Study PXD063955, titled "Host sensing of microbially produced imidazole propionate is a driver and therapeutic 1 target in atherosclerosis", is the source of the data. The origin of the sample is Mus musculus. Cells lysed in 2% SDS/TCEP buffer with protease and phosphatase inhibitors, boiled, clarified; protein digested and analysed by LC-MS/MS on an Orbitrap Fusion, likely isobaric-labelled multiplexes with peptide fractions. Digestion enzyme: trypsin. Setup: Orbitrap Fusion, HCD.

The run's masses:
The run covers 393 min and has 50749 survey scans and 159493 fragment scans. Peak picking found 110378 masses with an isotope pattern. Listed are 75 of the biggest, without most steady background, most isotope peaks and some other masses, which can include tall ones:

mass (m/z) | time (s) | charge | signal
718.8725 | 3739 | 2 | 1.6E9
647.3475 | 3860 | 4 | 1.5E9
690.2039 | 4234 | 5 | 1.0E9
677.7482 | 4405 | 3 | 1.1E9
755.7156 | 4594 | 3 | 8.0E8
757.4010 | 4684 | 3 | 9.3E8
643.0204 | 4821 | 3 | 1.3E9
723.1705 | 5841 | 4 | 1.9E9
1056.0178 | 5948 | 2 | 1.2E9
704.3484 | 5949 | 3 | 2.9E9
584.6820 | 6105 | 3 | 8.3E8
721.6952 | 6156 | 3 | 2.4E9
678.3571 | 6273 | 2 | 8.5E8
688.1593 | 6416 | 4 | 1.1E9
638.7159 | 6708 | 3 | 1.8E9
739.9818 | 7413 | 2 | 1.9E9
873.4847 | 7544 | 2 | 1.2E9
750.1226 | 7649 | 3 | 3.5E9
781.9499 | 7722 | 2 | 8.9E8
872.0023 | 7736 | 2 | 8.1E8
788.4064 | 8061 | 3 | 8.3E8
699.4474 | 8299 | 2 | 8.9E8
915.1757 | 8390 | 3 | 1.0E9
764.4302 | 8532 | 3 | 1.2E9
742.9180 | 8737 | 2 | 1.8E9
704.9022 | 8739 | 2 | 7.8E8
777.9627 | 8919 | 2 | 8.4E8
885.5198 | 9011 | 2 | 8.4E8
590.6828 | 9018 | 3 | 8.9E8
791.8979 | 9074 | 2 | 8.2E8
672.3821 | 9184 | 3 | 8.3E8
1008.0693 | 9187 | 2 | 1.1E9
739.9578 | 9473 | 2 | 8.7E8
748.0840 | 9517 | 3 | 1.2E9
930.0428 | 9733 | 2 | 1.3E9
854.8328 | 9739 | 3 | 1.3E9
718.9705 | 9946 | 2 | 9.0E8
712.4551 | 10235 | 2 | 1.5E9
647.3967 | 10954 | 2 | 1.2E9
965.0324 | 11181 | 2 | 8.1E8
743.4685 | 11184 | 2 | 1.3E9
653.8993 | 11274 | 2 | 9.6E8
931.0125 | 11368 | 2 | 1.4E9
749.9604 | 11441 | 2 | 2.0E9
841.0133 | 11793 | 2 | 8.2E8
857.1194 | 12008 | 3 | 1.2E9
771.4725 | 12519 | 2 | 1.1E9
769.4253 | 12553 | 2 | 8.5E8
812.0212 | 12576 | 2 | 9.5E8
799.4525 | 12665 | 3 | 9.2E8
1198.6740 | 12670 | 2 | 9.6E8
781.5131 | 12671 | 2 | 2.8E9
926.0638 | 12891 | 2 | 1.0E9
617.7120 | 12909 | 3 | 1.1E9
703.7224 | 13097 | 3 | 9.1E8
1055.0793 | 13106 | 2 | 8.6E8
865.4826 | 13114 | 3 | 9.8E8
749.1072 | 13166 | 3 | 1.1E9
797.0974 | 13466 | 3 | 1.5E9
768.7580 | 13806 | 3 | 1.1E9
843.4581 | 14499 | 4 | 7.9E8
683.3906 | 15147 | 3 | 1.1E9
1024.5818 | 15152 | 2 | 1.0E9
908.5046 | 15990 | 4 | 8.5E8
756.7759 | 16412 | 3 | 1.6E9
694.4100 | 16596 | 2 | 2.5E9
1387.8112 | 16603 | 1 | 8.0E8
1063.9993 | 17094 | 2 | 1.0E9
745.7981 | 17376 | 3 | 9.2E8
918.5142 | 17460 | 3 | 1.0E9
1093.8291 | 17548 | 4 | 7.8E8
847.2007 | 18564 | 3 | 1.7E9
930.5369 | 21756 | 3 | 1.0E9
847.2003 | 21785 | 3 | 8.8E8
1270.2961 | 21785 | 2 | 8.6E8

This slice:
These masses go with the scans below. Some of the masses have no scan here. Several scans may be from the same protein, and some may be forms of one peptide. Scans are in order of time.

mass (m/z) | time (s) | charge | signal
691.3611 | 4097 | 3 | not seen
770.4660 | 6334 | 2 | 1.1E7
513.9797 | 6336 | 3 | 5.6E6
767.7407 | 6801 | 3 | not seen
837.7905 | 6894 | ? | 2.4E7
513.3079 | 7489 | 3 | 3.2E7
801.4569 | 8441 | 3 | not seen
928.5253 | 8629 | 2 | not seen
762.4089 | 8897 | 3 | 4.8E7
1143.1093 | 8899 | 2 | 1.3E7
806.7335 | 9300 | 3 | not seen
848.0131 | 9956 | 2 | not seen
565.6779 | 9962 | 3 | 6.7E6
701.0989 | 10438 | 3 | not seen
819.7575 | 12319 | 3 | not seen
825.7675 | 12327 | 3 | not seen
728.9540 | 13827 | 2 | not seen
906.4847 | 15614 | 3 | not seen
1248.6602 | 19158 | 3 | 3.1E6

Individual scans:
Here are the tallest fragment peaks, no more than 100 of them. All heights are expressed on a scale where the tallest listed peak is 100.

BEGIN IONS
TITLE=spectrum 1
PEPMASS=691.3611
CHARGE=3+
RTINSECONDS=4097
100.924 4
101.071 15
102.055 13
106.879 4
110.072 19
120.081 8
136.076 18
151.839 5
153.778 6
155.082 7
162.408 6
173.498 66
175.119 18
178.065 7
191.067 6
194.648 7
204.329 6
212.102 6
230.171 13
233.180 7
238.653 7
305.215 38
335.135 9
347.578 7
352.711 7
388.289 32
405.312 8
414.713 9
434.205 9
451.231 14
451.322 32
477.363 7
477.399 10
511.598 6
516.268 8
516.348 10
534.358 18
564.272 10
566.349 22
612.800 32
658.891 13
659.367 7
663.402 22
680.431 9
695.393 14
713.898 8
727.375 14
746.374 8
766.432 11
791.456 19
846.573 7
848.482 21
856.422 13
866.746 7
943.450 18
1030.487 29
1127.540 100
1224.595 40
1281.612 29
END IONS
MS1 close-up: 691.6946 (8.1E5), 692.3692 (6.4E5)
Peaks accounted for: 1127.540 -> y9, 1224.595 -> y10, 305.215 -> cleaved tag, 612.800 -> y10(2+), 1030.487 -> y8, 1281.612 -> y11, 663.402 -> b3, 848.482 -> b5, 791.456 -> b4, 534.358 -> b2, 175.119 -> y1, 943.450 -> y7, 136.076 -> imm. Y, 101.071 -> imm. Q, 451.231 -> y3, 727.375 -> y5, 856.422 -> y6, 102.055 -> imm. E, 564.272 -> y9(2+), 516.348 -> b2-H2O, 434.205 -> y3-NH3, 120.081 -> imm. F, 405.312 -> a1, 746.374 -> b11-NH3(2+), 155.082 -> internal-GP
Peptide call: K[+304.2071]TEQGPPSSEYIFER
Match confidence: probable, 85%
Alternatives: [+304.2071]-KTEQGPPSSEYIFER (unlikely, 10%)
Too few site-determining ions to place the modification firmly.

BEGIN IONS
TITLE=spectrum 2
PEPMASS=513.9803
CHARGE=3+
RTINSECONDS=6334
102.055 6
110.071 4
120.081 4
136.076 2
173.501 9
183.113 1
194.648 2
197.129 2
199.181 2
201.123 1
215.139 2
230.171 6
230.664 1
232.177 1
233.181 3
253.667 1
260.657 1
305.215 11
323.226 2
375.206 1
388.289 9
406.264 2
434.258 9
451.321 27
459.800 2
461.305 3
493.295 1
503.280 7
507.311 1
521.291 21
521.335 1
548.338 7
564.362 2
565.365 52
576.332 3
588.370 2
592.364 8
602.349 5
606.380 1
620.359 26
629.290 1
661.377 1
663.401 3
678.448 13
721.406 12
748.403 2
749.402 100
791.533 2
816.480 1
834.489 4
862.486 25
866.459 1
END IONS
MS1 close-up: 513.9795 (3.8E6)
Peaks accounted for: 749.402 -> b4, 565.365 -> y2, 451.321 -> y1, 620.359 -> b3, 862.486 -> b5, 521.291 -> b2, 678.448 -> y3, 721.406 -> a4, 305.215 -> cleaved tag, 434.258 -> b1, 592.364 -> a3, 503.280 -> b2-H2O, 548.338 -> y2-NH3, 102.055 -> imm. E, 602.349 -> b3-H2O, 834.489 -> a5, 406.264 -> a1, 791.533 -> y4, 493.295 -> a2
Peptide call: [+304.2071]-ESVEIINK[+304.2071]
Match confidence: confident, 99%

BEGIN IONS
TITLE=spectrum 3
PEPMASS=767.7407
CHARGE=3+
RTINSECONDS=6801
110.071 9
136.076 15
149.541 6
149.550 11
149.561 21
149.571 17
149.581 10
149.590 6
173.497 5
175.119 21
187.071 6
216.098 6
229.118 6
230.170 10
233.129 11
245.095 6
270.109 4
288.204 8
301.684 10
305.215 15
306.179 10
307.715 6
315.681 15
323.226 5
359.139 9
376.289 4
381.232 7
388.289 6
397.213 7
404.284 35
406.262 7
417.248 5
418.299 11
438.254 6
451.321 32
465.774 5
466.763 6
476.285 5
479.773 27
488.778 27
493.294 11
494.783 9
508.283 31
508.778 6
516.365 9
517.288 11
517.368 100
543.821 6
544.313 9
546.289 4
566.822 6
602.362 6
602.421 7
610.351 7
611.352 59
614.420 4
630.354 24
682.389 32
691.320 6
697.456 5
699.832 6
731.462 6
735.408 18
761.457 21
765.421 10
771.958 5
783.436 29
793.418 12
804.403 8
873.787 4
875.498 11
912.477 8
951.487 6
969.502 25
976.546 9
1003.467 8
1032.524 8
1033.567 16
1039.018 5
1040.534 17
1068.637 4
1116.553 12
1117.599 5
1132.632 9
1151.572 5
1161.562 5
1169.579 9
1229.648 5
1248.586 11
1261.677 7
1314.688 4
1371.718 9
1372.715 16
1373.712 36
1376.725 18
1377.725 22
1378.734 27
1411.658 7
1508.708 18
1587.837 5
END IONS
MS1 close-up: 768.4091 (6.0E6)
Peaks accounted for: 517.368 -> b2, 611.352 -> y2, 404.284 -> b1, 682.389 -> y3, 451.321 -> y1, 783.436 -> y4, 969.502 -> y6, 761.457 -> b4, 1040.534 -> y7, 1372.715 -> b11-NH3, 1033.567 -> b7, 305.215 -> cleaved tag, 875.498 -> b5, 306.179 -> y2(2+), 765.421 -> y4-H2O, 1132.632 -> b8, 1169.579 -> y8, 976.546 -> b6, 359.139 -> internal-PM[+15.9949]N, 1371.718 -> b11-H2O, 912.477 -> y5, 1261.677 -> b9, 951.487 -> y6-H2O, 697.456 -> b4-CH4SO, 1151.572 -> y8-H2O, 1068.637 -> b8-CH4SO, 376.289 -> a1, 614.420 -> b3
Peptide call: [+304.2071]-VLPM[+15.9949]NTGVEAGETAC[+57.0215]K[+304.2071]
Match confidence: confident, 99%
Probably co-isolated: [+304.2071]-LLAEQEELER [z=2] - 175.119 -> y1, 417.248 -> y3, 546.289 -> y4, 602.421 -> b3, 731.462 -> b4, 1003.467 -> y8, 1116.553 -> y9

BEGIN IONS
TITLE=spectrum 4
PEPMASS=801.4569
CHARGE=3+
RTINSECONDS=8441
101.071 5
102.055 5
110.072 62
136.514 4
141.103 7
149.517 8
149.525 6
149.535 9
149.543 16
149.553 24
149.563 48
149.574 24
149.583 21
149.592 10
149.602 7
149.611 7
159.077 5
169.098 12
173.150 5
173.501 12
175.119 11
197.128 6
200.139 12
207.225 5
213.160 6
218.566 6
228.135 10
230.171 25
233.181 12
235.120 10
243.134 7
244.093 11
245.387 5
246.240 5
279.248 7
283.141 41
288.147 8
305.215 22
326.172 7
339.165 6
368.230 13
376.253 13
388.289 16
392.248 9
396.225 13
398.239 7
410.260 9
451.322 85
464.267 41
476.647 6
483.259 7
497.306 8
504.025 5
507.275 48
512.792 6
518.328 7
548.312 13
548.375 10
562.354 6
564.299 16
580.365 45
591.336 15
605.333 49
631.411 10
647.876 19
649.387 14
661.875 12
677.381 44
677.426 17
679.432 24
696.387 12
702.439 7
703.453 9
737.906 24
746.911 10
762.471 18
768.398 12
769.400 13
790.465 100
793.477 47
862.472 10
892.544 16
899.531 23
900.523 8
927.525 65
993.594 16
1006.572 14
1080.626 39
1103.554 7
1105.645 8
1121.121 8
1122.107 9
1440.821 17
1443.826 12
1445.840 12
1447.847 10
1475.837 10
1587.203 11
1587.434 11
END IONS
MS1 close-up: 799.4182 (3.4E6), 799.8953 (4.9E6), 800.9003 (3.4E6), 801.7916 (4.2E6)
Peaks accounted for: 790.465 -> b5, 451.322 -> y1, 927.525 -> b6, 110.072 -> imm. H, 605.333 -> b9(2+), 507.275 -> b2, 793.477 -> y4, 580.365 -> y2, 677.381 -> b4, 464.267 -> b6(2+), 283.141 -> internal-PAN, 1080.626 -> y7, 679.432 -> y3, 899.531 -> a6, 305.215 -> cleaved tag, 762.471 -> a5, 892.544 -> y5, 564.299 -> b3, 993.594 -> y6, 649.387 -> a4, 1006.572 -> b7-H2O, 548.312 -> b8(2+), 396.225 -> internal-PANI, 169.098 -> internal-PA, 200.139 -> internal-NI-CO, 696.387 -> b11-H2O(2+), 661.875 -> b10(2+), 228.135 -> internal-NI, 235.120 -> internal-HP, 746.911 -> b12-H2O(2+), 862.472 -> b14(2+), 1475.837 -> y11, 392.248 -> b1, 497.306 -> y6(2+), 141.103 -> internal-PA-CO, 483.259 -> internal-PANIS, 512.792 -> b7(2+), 562.354 -> y2-H2O, 102.055 -> imm. E
Peptide call: [+304.2071]-SN[+0.9840]GLIHPANISTVNVEK[+304.2071]
Match confidence: confident, 99%

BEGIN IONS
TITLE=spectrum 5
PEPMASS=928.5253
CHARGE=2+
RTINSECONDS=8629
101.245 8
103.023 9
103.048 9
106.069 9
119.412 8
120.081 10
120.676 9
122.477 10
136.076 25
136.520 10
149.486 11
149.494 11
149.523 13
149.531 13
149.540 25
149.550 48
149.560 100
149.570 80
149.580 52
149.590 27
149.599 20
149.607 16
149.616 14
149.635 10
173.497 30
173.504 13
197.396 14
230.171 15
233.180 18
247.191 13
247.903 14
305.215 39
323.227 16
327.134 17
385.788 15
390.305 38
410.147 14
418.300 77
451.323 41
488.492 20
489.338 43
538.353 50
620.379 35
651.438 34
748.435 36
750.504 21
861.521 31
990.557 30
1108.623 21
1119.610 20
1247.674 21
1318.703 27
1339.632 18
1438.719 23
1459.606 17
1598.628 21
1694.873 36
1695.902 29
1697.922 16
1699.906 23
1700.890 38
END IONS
Peaks accounted for: 418.300 -> b1, 538.353 -> y2, 489.338 -> b2, 451.323 -> y1, 305.215 -> cleaved tag, 390.305 -> a1, 748.435 -> b4, 620.379 -> b3, 861.521 -> b5, 990.557 -> b6, 1318.703 -> b9, 1247.674 -> b8, 1108.623 -> y7, 1119.610 -> b7
Peptide call: [+304.2071]-LAMQLEEQASK[+304.2071]
Match confidence: confident, 99%

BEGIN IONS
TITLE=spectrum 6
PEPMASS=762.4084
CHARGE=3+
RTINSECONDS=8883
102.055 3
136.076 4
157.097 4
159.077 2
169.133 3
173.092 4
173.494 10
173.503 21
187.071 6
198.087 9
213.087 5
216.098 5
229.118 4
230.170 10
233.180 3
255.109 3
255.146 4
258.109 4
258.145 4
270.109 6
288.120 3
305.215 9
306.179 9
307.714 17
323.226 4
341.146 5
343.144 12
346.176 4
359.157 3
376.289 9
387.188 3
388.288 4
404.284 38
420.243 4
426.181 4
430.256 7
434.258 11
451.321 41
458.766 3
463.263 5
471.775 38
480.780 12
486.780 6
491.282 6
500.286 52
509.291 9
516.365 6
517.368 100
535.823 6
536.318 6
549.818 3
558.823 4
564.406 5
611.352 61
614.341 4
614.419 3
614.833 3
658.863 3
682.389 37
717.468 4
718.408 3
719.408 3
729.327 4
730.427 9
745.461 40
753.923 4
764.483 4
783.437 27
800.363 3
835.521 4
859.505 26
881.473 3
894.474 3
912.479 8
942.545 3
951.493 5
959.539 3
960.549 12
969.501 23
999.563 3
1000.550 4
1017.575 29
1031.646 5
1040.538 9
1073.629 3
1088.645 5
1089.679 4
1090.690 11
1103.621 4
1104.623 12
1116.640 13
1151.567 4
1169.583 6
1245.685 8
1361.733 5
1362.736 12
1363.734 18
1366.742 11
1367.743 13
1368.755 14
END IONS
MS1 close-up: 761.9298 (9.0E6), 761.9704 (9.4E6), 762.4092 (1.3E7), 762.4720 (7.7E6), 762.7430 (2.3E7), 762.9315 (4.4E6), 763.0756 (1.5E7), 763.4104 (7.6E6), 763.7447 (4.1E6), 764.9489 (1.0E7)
Compared with scan 3, this peptide measures about 16.00 Da lighter. Recurring here: scan 3's y2, y2(2+), y3, y4, y5, y6, y7 and y8. Moved by the same mass: that scan's b4 to 745.461, b5 to 859.505, b6 to 960.549, b7 to 1017.575, b8 to 1116.640.
Peaks accounted for: 517.368 -> b2, 611.352 -> y2, 451.321 -> y1, 745.461 -> b4, 404.284 -> b1, 682.389 -> y3, 1017.575 -> b7, 783.437 -> y4, 859.505 -> b5, 969.501 -> y6, 1116.640 -> b8, 343.144 -> internal-PMN, 960.549 -> b6, 1040.538 -> y7, 376.289 -> a1, 306.179 -> y2(2+), 305.215 -> cleaved tag, 198.087 -> internal-NT-H2O, 912.479 -> y5, 1245.685 -> b9, 187.071 -> internal-GE, 1169.583 -> y8, 270.109 -> internal-GET-H2O, 951.493 -> y6-H2O, 216.098 -> internal-NT, 1088.645 -> a8, 1151.567 -> y8-H2O, 717.468 -> a4, 229.118 -> internal-VE, 173.092 -> internal-TA, 258.109 -> internal-EAG, 1000.550 -> b7-NH3, 157.097 -> internal-GV, 258.145 -> internal-TGV, 894.474 -> y5-H2O, 102.055 -> imm. E, 614.419 -> b3, 359.157 -> internal-AGET, 288.120 -> internal-GET, 387.188 -> internal-TGVE, 942.545 -> b6-H2O, 999.563 -> b7-H2O, 159.077 -> internal-TG
Peptide call: [+304.2071]-VLPMNTGVEAGETAC[+57.0215]K[+304.2071]
Match confidence: confident, 99%

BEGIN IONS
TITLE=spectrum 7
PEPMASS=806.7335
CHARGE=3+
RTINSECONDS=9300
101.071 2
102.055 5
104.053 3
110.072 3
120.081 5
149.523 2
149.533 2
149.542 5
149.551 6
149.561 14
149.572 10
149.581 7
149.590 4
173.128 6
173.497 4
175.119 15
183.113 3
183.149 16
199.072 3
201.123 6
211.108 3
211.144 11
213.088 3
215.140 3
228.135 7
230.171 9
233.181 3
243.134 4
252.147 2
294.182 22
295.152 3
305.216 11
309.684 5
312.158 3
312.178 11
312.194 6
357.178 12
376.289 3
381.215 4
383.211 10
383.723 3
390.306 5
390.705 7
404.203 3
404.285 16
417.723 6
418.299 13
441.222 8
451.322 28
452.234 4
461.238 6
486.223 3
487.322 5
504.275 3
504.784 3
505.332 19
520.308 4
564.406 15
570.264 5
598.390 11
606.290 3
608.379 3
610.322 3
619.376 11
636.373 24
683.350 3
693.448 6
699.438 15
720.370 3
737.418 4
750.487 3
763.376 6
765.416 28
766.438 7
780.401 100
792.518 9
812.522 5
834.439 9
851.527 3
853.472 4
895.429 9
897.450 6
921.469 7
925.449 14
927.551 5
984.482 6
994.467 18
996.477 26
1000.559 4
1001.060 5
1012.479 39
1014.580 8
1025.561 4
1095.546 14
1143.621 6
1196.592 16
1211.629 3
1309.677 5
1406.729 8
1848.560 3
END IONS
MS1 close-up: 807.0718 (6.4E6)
Peaks accounted for: 780.401 -> y6, 1012.479 -> b6, 765.416 -> b4, 996.477 -> y8, 636.373 -> b3, 294.182 -> internal-PLT-H2O, 505.332 -> b2, 994.467 -> b6-H2O, 1196.592 -> y10, 404.285 -> b1, 183.149 -> internal-PL-CO, 175.119 -> y1, 1095.546 -> y9, 925.449 -> b5, 305.216 -> cleaved tag, 211.144 -> internal-PL, 312.178 -> y2, 895.429 -> y7, 441.222 -> y3, 1406.729 -> y12, 390.705 -> y6(2+), 984.482 -> a6, 312.194 -> internal-PLT, 763.376 -> y6-NH3, 173.128 -> internal-TV-CO, 897.450 -> a5, 201.123 -> internal-TV, 1309.677 -> y11, 487.322 -> b2-H2O, 102.055 -> imm. E, 570.264 -> y4, 737.418 -> a4, 243.134 -> internal-IE, 104.053 -> imm. M, 683.350 -> y5, 376.289 -> a1, 110.072 -> imm. H, 215.140 -> internal-LT, 295.152 -> y2-NH3, 183.113 -> internal-TV-H2O, 608.379 -> a3, 606.290 -> internal-PIEEH, 213.088 -> internal-DP
Peptide call: [+304.2071]-VTMEC[+57.0215]SPLTVTDPIEEHR
Match confidence: confident, 99%

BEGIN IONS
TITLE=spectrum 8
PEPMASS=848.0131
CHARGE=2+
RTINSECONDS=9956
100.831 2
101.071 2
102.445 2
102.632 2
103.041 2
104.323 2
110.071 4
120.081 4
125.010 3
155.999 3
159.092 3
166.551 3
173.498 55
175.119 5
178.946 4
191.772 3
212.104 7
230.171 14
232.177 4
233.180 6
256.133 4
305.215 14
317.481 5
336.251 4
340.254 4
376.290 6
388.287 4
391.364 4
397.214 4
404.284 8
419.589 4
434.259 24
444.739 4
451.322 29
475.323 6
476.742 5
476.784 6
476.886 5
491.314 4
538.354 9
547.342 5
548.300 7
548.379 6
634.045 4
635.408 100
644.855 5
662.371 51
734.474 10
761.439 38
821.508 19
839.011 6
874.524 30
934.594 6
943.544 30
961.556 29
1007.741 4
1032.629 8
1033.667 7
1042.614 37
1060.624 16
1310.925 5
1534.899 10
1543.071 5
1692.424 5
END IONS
Peaks accounted for: 635.408 -> y3, 662.371 -> b3, 761.439 -> b4, 1042.614 -> b7-H2O, 874.524 -> b5, 943.544 -> b6-H2O, 451.322 -> y1, 961.556 -> b6, 434.259 -> b1, 821.508 -> y5, 1060.624 -> b7, 305.215 -> cleaved tag, 734.474 -> y4, 538.354 -> y2, 1032.629 -> a7, 1033.667 -> y7, 839.011 -> prec-H2O(2+), 934.594 -> y6, 547.342 -> b2
Peptide call: [+304.2071]-EIDVISVPSK[+304.2071]
Match confidence: confident, 99%

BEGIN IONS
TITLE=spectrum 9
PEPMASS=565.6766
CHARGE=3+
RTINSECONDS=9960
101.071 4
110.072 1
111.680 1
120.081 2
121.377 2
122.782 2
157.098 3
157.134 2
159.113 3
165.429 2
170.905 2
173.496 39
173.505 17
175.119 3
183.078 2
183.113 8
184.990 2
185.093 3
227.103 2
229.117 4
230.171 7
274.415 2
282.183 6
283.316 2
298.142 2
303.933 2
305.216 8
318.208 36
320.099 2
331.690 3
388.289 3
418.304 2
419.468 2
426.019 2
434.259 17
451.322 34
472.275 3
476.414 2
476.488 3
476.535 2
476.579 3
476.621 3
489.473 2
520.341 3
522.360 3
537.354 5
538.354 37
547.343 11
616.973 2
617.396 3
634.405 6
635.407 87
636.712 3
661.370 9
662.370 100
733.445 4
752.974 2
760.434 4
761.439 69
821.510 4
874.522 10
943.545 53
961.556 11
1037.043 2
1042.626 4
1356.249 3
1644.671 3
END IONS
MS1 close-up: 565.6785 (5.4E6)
Same neutral mass as scan 8, in a different charge state and at about the same time. The peaks in common include that scan's b3, b4, b5, b6, y1, y2, y3 and y5.
Peaks accounted for: 662.370 -> b3, 635.407 -> y3, 761.439 -> b4, 943.545 -> b6-H2O, 538.354 -> y2, 318.208 -> y3(2+), 451.322 -> y1, 434.259 -> b1, 547.343 -> b2, 961.556 -> b6, 874.522 -> b5, 305.216 -> cleaved tag, 733.445 -> a4, 821.510 -> y5, 229.117 -> internal-ID, 157.098 -> internal-PS-CO, 617.396 -> y3-H2O, 520.341 -> y2-H2O, 185.093 -> internal-PS
Peptide call: [+304.2071]-EIDVISVPSK[+304.2071]
Match confidence: confident, 99%

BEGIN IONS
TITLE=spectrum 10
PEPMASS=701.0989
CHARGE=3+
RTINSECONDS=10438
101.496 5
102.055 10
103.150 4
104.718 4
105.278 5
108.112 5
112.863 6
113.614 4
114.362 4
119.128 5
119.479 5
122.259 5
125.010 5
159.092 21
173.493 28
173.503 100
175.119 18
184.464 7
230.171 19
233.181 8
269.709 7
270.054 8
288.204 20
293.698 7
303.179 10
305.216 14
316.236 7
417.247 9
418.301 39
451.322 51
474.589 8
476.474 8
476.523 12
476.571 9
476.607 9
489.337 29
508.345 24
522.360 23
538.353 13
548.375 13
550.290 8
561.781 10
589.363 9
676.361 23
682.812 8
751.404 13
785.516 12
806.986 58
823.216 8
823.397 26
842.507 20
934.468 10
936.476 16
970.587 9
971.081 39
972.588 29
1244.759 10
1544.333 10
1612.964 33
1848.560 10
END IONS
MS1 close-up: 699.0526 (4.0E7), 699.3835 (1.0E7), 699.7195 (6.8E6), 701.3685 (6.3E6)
Peaks accounted for: 806.986 -> y11(2+), 418.301 -> b1, 1612.964 -> y11, 489.337 -> b2, 288.204 -> y2, 842.507 -> y12(2+), 175.119 -> y1, 305.216 -> cleaved tag, 785.516 -> b9(2+), 102.055 -> imm. E, 417.247 -> y3
Peptide call: [+304.2071]-LAPPLVIK[+304.2071]EDEIR
Match confidence: likely, 70%

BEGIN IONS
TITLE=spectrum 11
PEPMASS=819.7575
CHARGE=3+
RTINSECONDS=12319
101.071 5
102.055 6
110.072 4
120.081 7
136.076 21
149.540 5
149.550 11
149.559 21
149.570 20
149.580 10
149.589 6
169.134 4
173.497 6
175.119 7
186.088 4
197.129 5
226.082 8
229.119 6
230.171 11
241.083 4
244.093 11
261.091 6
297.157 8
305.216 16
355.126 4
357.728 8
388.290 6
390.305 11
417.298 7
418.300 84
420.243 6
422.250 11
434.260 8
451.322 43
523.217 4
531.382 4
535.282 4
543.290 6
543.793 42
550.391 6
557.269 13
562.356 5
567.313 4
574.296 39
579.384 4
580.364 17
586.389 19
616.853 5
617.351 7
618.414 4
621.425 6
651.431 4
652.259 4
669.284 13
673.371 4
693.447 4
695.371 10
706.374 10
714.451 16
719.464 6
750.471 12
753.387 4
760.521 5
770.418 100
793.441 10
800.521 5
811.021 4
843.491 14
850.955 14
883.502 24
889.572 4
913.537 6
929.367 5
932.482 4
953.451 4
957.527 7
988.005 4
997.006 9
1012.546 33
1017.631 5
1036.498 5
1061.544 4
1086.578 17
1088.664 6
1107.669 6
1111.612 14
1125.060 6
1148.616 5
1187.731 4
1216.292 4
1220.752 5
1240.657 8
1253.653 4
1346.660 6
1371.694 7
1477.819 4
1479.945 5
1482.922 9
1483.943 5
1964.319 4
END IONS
Peaks accounted for: 770.418 -> y7, 418.300 -> b1, 574.296 -> y5, 1012.546 -> y9, 883.502 -> y8, 586.389 -> b3, 1086.578 -> b7, 305.216 -> cleaved tag, 714.451 -> b4, 843.491 -> b5, 1111.612 -> y10, 669.284 -> internal-PAQENE, 557.269 -> y5-NH3, 390.305 -> a1, 244.093 -> internal-EN, 226.082 -> internal-EN-H2O, 1240.657 -> y11, 297.157 -> internal-PAQ, 957.527 -> b6, 1371.694 -> y12, 175.119 -> y1, 261.091 -> internal-EM, 102.055 -> imm. E, 229.119 -> internal-EV, 1346.660 -> b9, 101.071 -> imm. Q, 197.129 -> internal-PV, 673.371 -> y6, 753.387 -> y7-NH3, 169.134 -> internal-PV-CO
Peptide call: [+304.2071]-IPAQENEMEVELPVPTNSR
Match confidence: confident, 99%
Probably co-isolated: [+304.2071]-LLSTVAQAVK[+304.2071] [z=2] - 451.322 -> y1, 531.382 -> b2, 550.391 -> y2, 618.414 -> b3, 621.425 -> y3, 719.464 -> b4, 889.572 -> b6, 1017.631 -> b7, 1088.664 -> b8, 1107.669 -> y8, 1187.731 -> b9, 1220.752 -> y9

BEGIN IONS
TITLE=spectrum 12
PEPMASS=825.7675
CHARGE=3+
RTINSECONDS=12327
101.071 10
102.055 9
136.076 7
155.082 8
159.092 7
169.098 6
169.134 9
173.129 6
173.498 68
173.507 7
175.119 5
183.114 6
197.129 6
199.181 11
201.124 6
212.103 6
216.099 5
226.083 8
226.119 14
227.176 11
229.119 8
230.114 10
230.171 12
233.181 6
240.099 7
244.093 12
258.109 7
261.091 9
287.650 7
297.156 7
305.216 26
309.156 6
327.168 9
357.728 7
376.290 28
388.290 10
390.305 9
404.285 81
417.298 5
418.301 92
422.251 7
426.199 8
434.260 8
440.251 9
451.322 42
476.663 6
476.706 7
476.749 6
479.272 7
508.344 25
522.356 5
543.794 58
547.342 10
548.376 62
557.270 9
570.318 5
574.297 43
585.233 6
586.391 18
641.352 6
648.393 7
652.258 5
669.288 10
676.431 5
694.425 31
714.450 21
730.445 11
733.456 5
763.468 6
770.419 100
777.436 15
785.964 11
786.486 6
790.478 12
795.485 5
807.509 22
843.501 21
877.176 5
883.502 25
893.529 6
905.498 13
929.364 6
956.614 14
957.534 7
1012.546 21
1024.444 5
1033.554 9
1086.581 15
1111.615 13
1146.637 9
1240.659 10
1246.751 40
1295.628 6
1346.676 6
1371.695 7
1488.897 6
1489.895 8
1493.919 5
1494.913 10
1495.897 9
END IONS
Peaks accounted for: 770.419 -> y7, 418.301 -> b1, 574.297 -> y5, 305.216 -> cleaved tag, 883.502 -> y8, 1012.546 -> y9, 714.450 -> b4, 586.391 -> b3, 1086.581 -> b7, 1111.615 -> y10, 101.071 -> imm. Q, 669.288 -> internal-PAQENE, 1240.659 -> y11, 557.270 -> y5-NH3, 390.305 -> a1, 102.055 -> imm. E, 426.199 -> internal-PAQE, 287.650 -> y5(2+), 957.534 -> b6, 297.156 -> internal-PAQ, 175.119 -> y1
Peptide call: [+304.2071]-IPAQENEM[+15.9949]EVELPVPTNSR via the M+2 peak
Match confidence: probable, 90%

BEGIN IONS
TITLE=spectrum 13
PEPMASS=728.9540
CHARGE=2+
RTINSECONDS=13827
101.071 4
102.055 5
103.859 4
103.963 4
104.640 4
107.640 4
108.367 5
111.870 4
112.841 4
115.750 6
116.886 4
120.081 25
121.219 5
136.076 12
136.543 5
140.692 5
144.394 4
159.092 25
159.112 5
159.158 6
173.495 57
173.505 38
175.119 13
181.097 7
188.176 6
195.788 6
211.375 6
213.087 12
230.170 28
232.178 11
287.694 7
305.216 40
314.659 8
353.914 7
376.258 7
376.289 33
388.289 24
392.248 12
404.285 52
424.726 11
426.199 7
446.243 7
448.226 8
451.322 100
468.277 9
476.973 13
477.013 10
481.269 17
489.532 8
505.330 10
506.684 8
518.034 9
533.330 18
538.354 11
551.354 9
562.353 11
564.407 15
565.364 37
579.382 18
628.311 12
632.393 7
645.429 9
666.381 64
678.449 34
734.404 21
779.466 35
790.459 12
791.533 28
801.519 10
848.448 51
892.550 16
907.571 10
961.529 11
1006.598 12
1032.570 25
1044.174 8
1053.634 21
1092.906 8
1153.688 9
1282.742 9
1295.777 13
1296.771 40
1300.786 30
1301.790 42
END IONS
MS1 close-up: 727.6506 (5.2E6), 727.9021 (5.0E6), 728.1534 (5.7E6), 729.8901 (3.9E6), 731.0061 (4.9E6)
Peaks accounted for: 451.322 -> y1, 666.381 -> b3, 404.285 -> b1, 305.216 -> cleaved tag, 565.364 -> y2, 779.466 -> b4, 678.449 -> y3, 376.289 -> a1, 791.533 -> y4, 120.081 -> imm. F, 1053.634 -> y6, 892.550 -> b5, 1006.598 -> b6, 551.354 -> b2
Peptide call: [+304.2071]-VFDLLNK[+304.2071]
Match confidence: confident, 99%

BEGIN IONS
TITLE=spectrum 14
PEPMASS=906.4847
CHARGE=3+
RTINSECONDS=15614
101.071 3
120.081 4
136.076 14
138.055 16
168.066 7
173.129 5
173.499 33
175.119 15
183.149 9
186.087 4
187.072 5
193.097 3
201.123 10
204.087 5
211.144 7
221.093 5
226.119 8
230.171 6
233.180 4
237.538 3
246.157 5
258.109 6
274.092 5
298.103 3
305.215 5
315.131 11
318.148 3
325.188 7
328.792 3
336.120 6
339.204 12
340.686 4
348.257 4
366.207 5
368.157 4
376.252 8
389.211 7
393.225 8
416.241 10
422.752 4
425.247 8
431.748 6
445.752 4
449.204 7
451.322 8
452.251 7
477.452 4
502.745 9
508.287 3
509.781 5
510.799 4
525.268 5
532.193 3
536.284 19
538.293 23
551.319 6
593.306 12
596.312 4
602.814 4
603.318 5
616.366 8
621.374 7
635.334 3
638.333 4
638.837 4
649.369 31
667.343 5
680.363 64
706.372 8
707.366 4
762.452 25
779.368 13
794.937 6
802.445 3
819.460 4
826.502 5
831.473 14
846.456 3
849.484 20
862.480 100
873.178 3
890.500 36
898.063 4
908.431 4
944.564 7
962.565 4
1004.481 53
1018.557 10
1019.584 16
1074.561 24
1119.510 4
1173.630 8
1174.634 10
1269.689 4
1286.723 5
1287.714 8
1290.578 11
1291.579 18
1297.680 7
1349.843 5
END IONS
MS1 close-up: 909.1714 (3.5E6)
Peaks accounted for: 862.480 -> y8, 680.363 -> b3, 890.500 -> b5, 1074.561 -> y10, 175.119 -> y1, 136.076 -> imm. Y, 339.204 -> internal-PIQ, 315.131 -> internal-QGE, 1018.557 -> b6, 1174.634 -> y11 isotope, 1173.630 -> y11, 616.366 -> b3-CH4SO, 452.251 -> b1, 551.319 -> b2, 258.109 -> internal-GEA, 431.748 -> y8(2+), 1286.723 -> y12, 826.502 -> b5-CH4SO, 525.268 -> internal-PIQGE, 305.215 -> cleaved tag, 1269.689 -> y12-NH3, 101.071 -> imm. Q, 318.148 -> internal-PGY
Peptide call: [+304.2071]-M[+15.9949]VEPIQGEAGVIVPDPGYLTGVR
Match confidence: probable, 90%

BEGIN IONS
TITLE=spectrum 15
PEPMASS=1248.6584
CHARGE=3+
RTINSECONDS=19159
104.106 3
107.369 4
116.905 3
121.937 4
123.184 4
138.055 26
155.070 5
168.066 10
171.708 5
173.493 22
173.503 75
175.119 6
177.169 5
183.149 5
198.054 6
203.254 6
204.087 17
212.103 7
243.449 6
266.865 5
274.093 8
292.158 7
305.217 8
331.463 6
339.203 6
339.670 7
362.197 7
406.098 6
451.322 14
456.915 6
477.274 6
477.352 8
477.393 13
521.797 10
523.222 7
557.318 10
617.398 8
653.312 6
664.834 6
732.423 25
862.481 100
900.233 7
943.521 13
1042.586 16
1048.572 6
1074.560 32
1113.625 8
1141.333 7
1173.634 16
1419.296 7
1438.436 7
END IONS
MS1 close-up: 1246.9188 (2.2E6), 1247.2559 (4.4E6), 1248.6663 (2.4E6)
Relative to scan 14, this peptide measures about 1026.52 Da heavier. The peaks in common include scan 14's y1, y8, y10 and y11.
Peaks accounted for: 862.481 -> y8, 1074.560 -> y10, 732.423 -> b4, 1042.586 -> b7, 1173.634 -> y11, 943.521 -> b6, 617.398 -> b3, 305.217 -> cleaved tag, 1113.625 -> b8, 523.222 -> internal-FM[+15.9949]VE, 175.119 -> y1, 339.203 -> internal-PIQ
Peptide call: [+304.2071]-ALQDPNVAAFM[+15.9949]VEPIQGEAGVIVPDPGYLTGVR
Match confidence: probable, 90%

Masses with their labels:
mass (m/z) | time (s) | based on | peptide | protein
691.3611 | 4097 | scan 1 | K[+304.2071]TEQGPPSSEYIFER (site uncertain) | Oat
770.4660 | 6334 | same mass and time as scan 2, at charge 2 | [+304.2071]-ESVEIINK[+304.2071] | Oat
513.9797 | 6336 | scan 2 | [+304.2071]-ESVEIINK[+304.2071] | Oat
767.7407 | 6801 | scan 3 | [+304.2071]-VLPM[+15.9949]NTGVEAGETAC[+57.0215]K[+304.2071] | Oat
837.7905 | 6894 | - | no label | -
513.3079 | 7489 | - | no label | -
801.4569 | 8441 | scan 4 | [+304.2071]-SN[+0.9840]GLIHPANISTVNVEK[+304.2071] | Kif2c
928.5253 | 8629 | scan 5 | [+304.2071]-LAMQLEEQASK[+304.2071] | Kif2c
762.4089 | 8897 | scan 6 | [+304.2071]-VLPMNTGVEAGETAC[+57.0215]K[+304.2071] | Oat
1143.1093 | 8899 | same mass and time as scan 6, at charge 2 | [+304.2071]-VLPMNTGVEAGETAC[+57.0215]K[+304.2071] | Oat
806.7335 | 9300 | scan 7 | [+304.2071]-VTMEC[+57.0215]SPLTVTDPIEEHR | Kif2c
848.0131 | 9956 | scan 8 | [+304.2071]-EIDVISVPSK[+304.2071] | Kif2c
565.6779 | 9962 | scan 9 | [+304.2071]-EIDVISVPSK[+304.2071] | Kif2c
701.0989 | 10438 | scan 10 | [+304.2071]-LAPPLVIK[+304.2071]EDEIR (uncertain) | Oat, if the peptide is right
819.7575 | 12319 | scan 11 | [+304.2071]-IPAQENEMEVELPVPTNSR | Kif2c
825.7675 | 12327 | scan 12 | [+304.2071]-IPAQENEM[+15.9949]EVELPVPTNSR via the M+2 peak | Kif2c
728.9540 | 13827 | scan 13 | [+304.2071]-VFDLLNK[+304.2071] | Kif2c
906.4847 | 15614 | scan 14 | [+304.2071]-M[+15.9949]VEPIQGEAGVIVPDPGYLTGVR | Oat
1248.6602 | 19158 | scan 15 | [+304.2071]-ALQDPNVAAFM[+15.9949]VEPIQGEAGVIVPDPGYLTGVR | Oat

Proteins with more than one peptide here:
- Scans 1, 2, 3, 6, 14 and 15: 5 peptides of Ornithine aminotransferase, mitochondrial (Oat, P29758). These scans cover residues 32-46, 136-151, 218-250 and 427-434 of its 439 residues. Scan 10 may belong here too.
- Scans 4, 5, 7, 8, 9, 11, 12 and 13: 6 peptides of Kinesin-like protein KIF2C (Kif2c, Q922S8). These scans cover residues 19-35, 119-137, 237-254, 273-282, 405-411 and 702-712 of its 721 residues.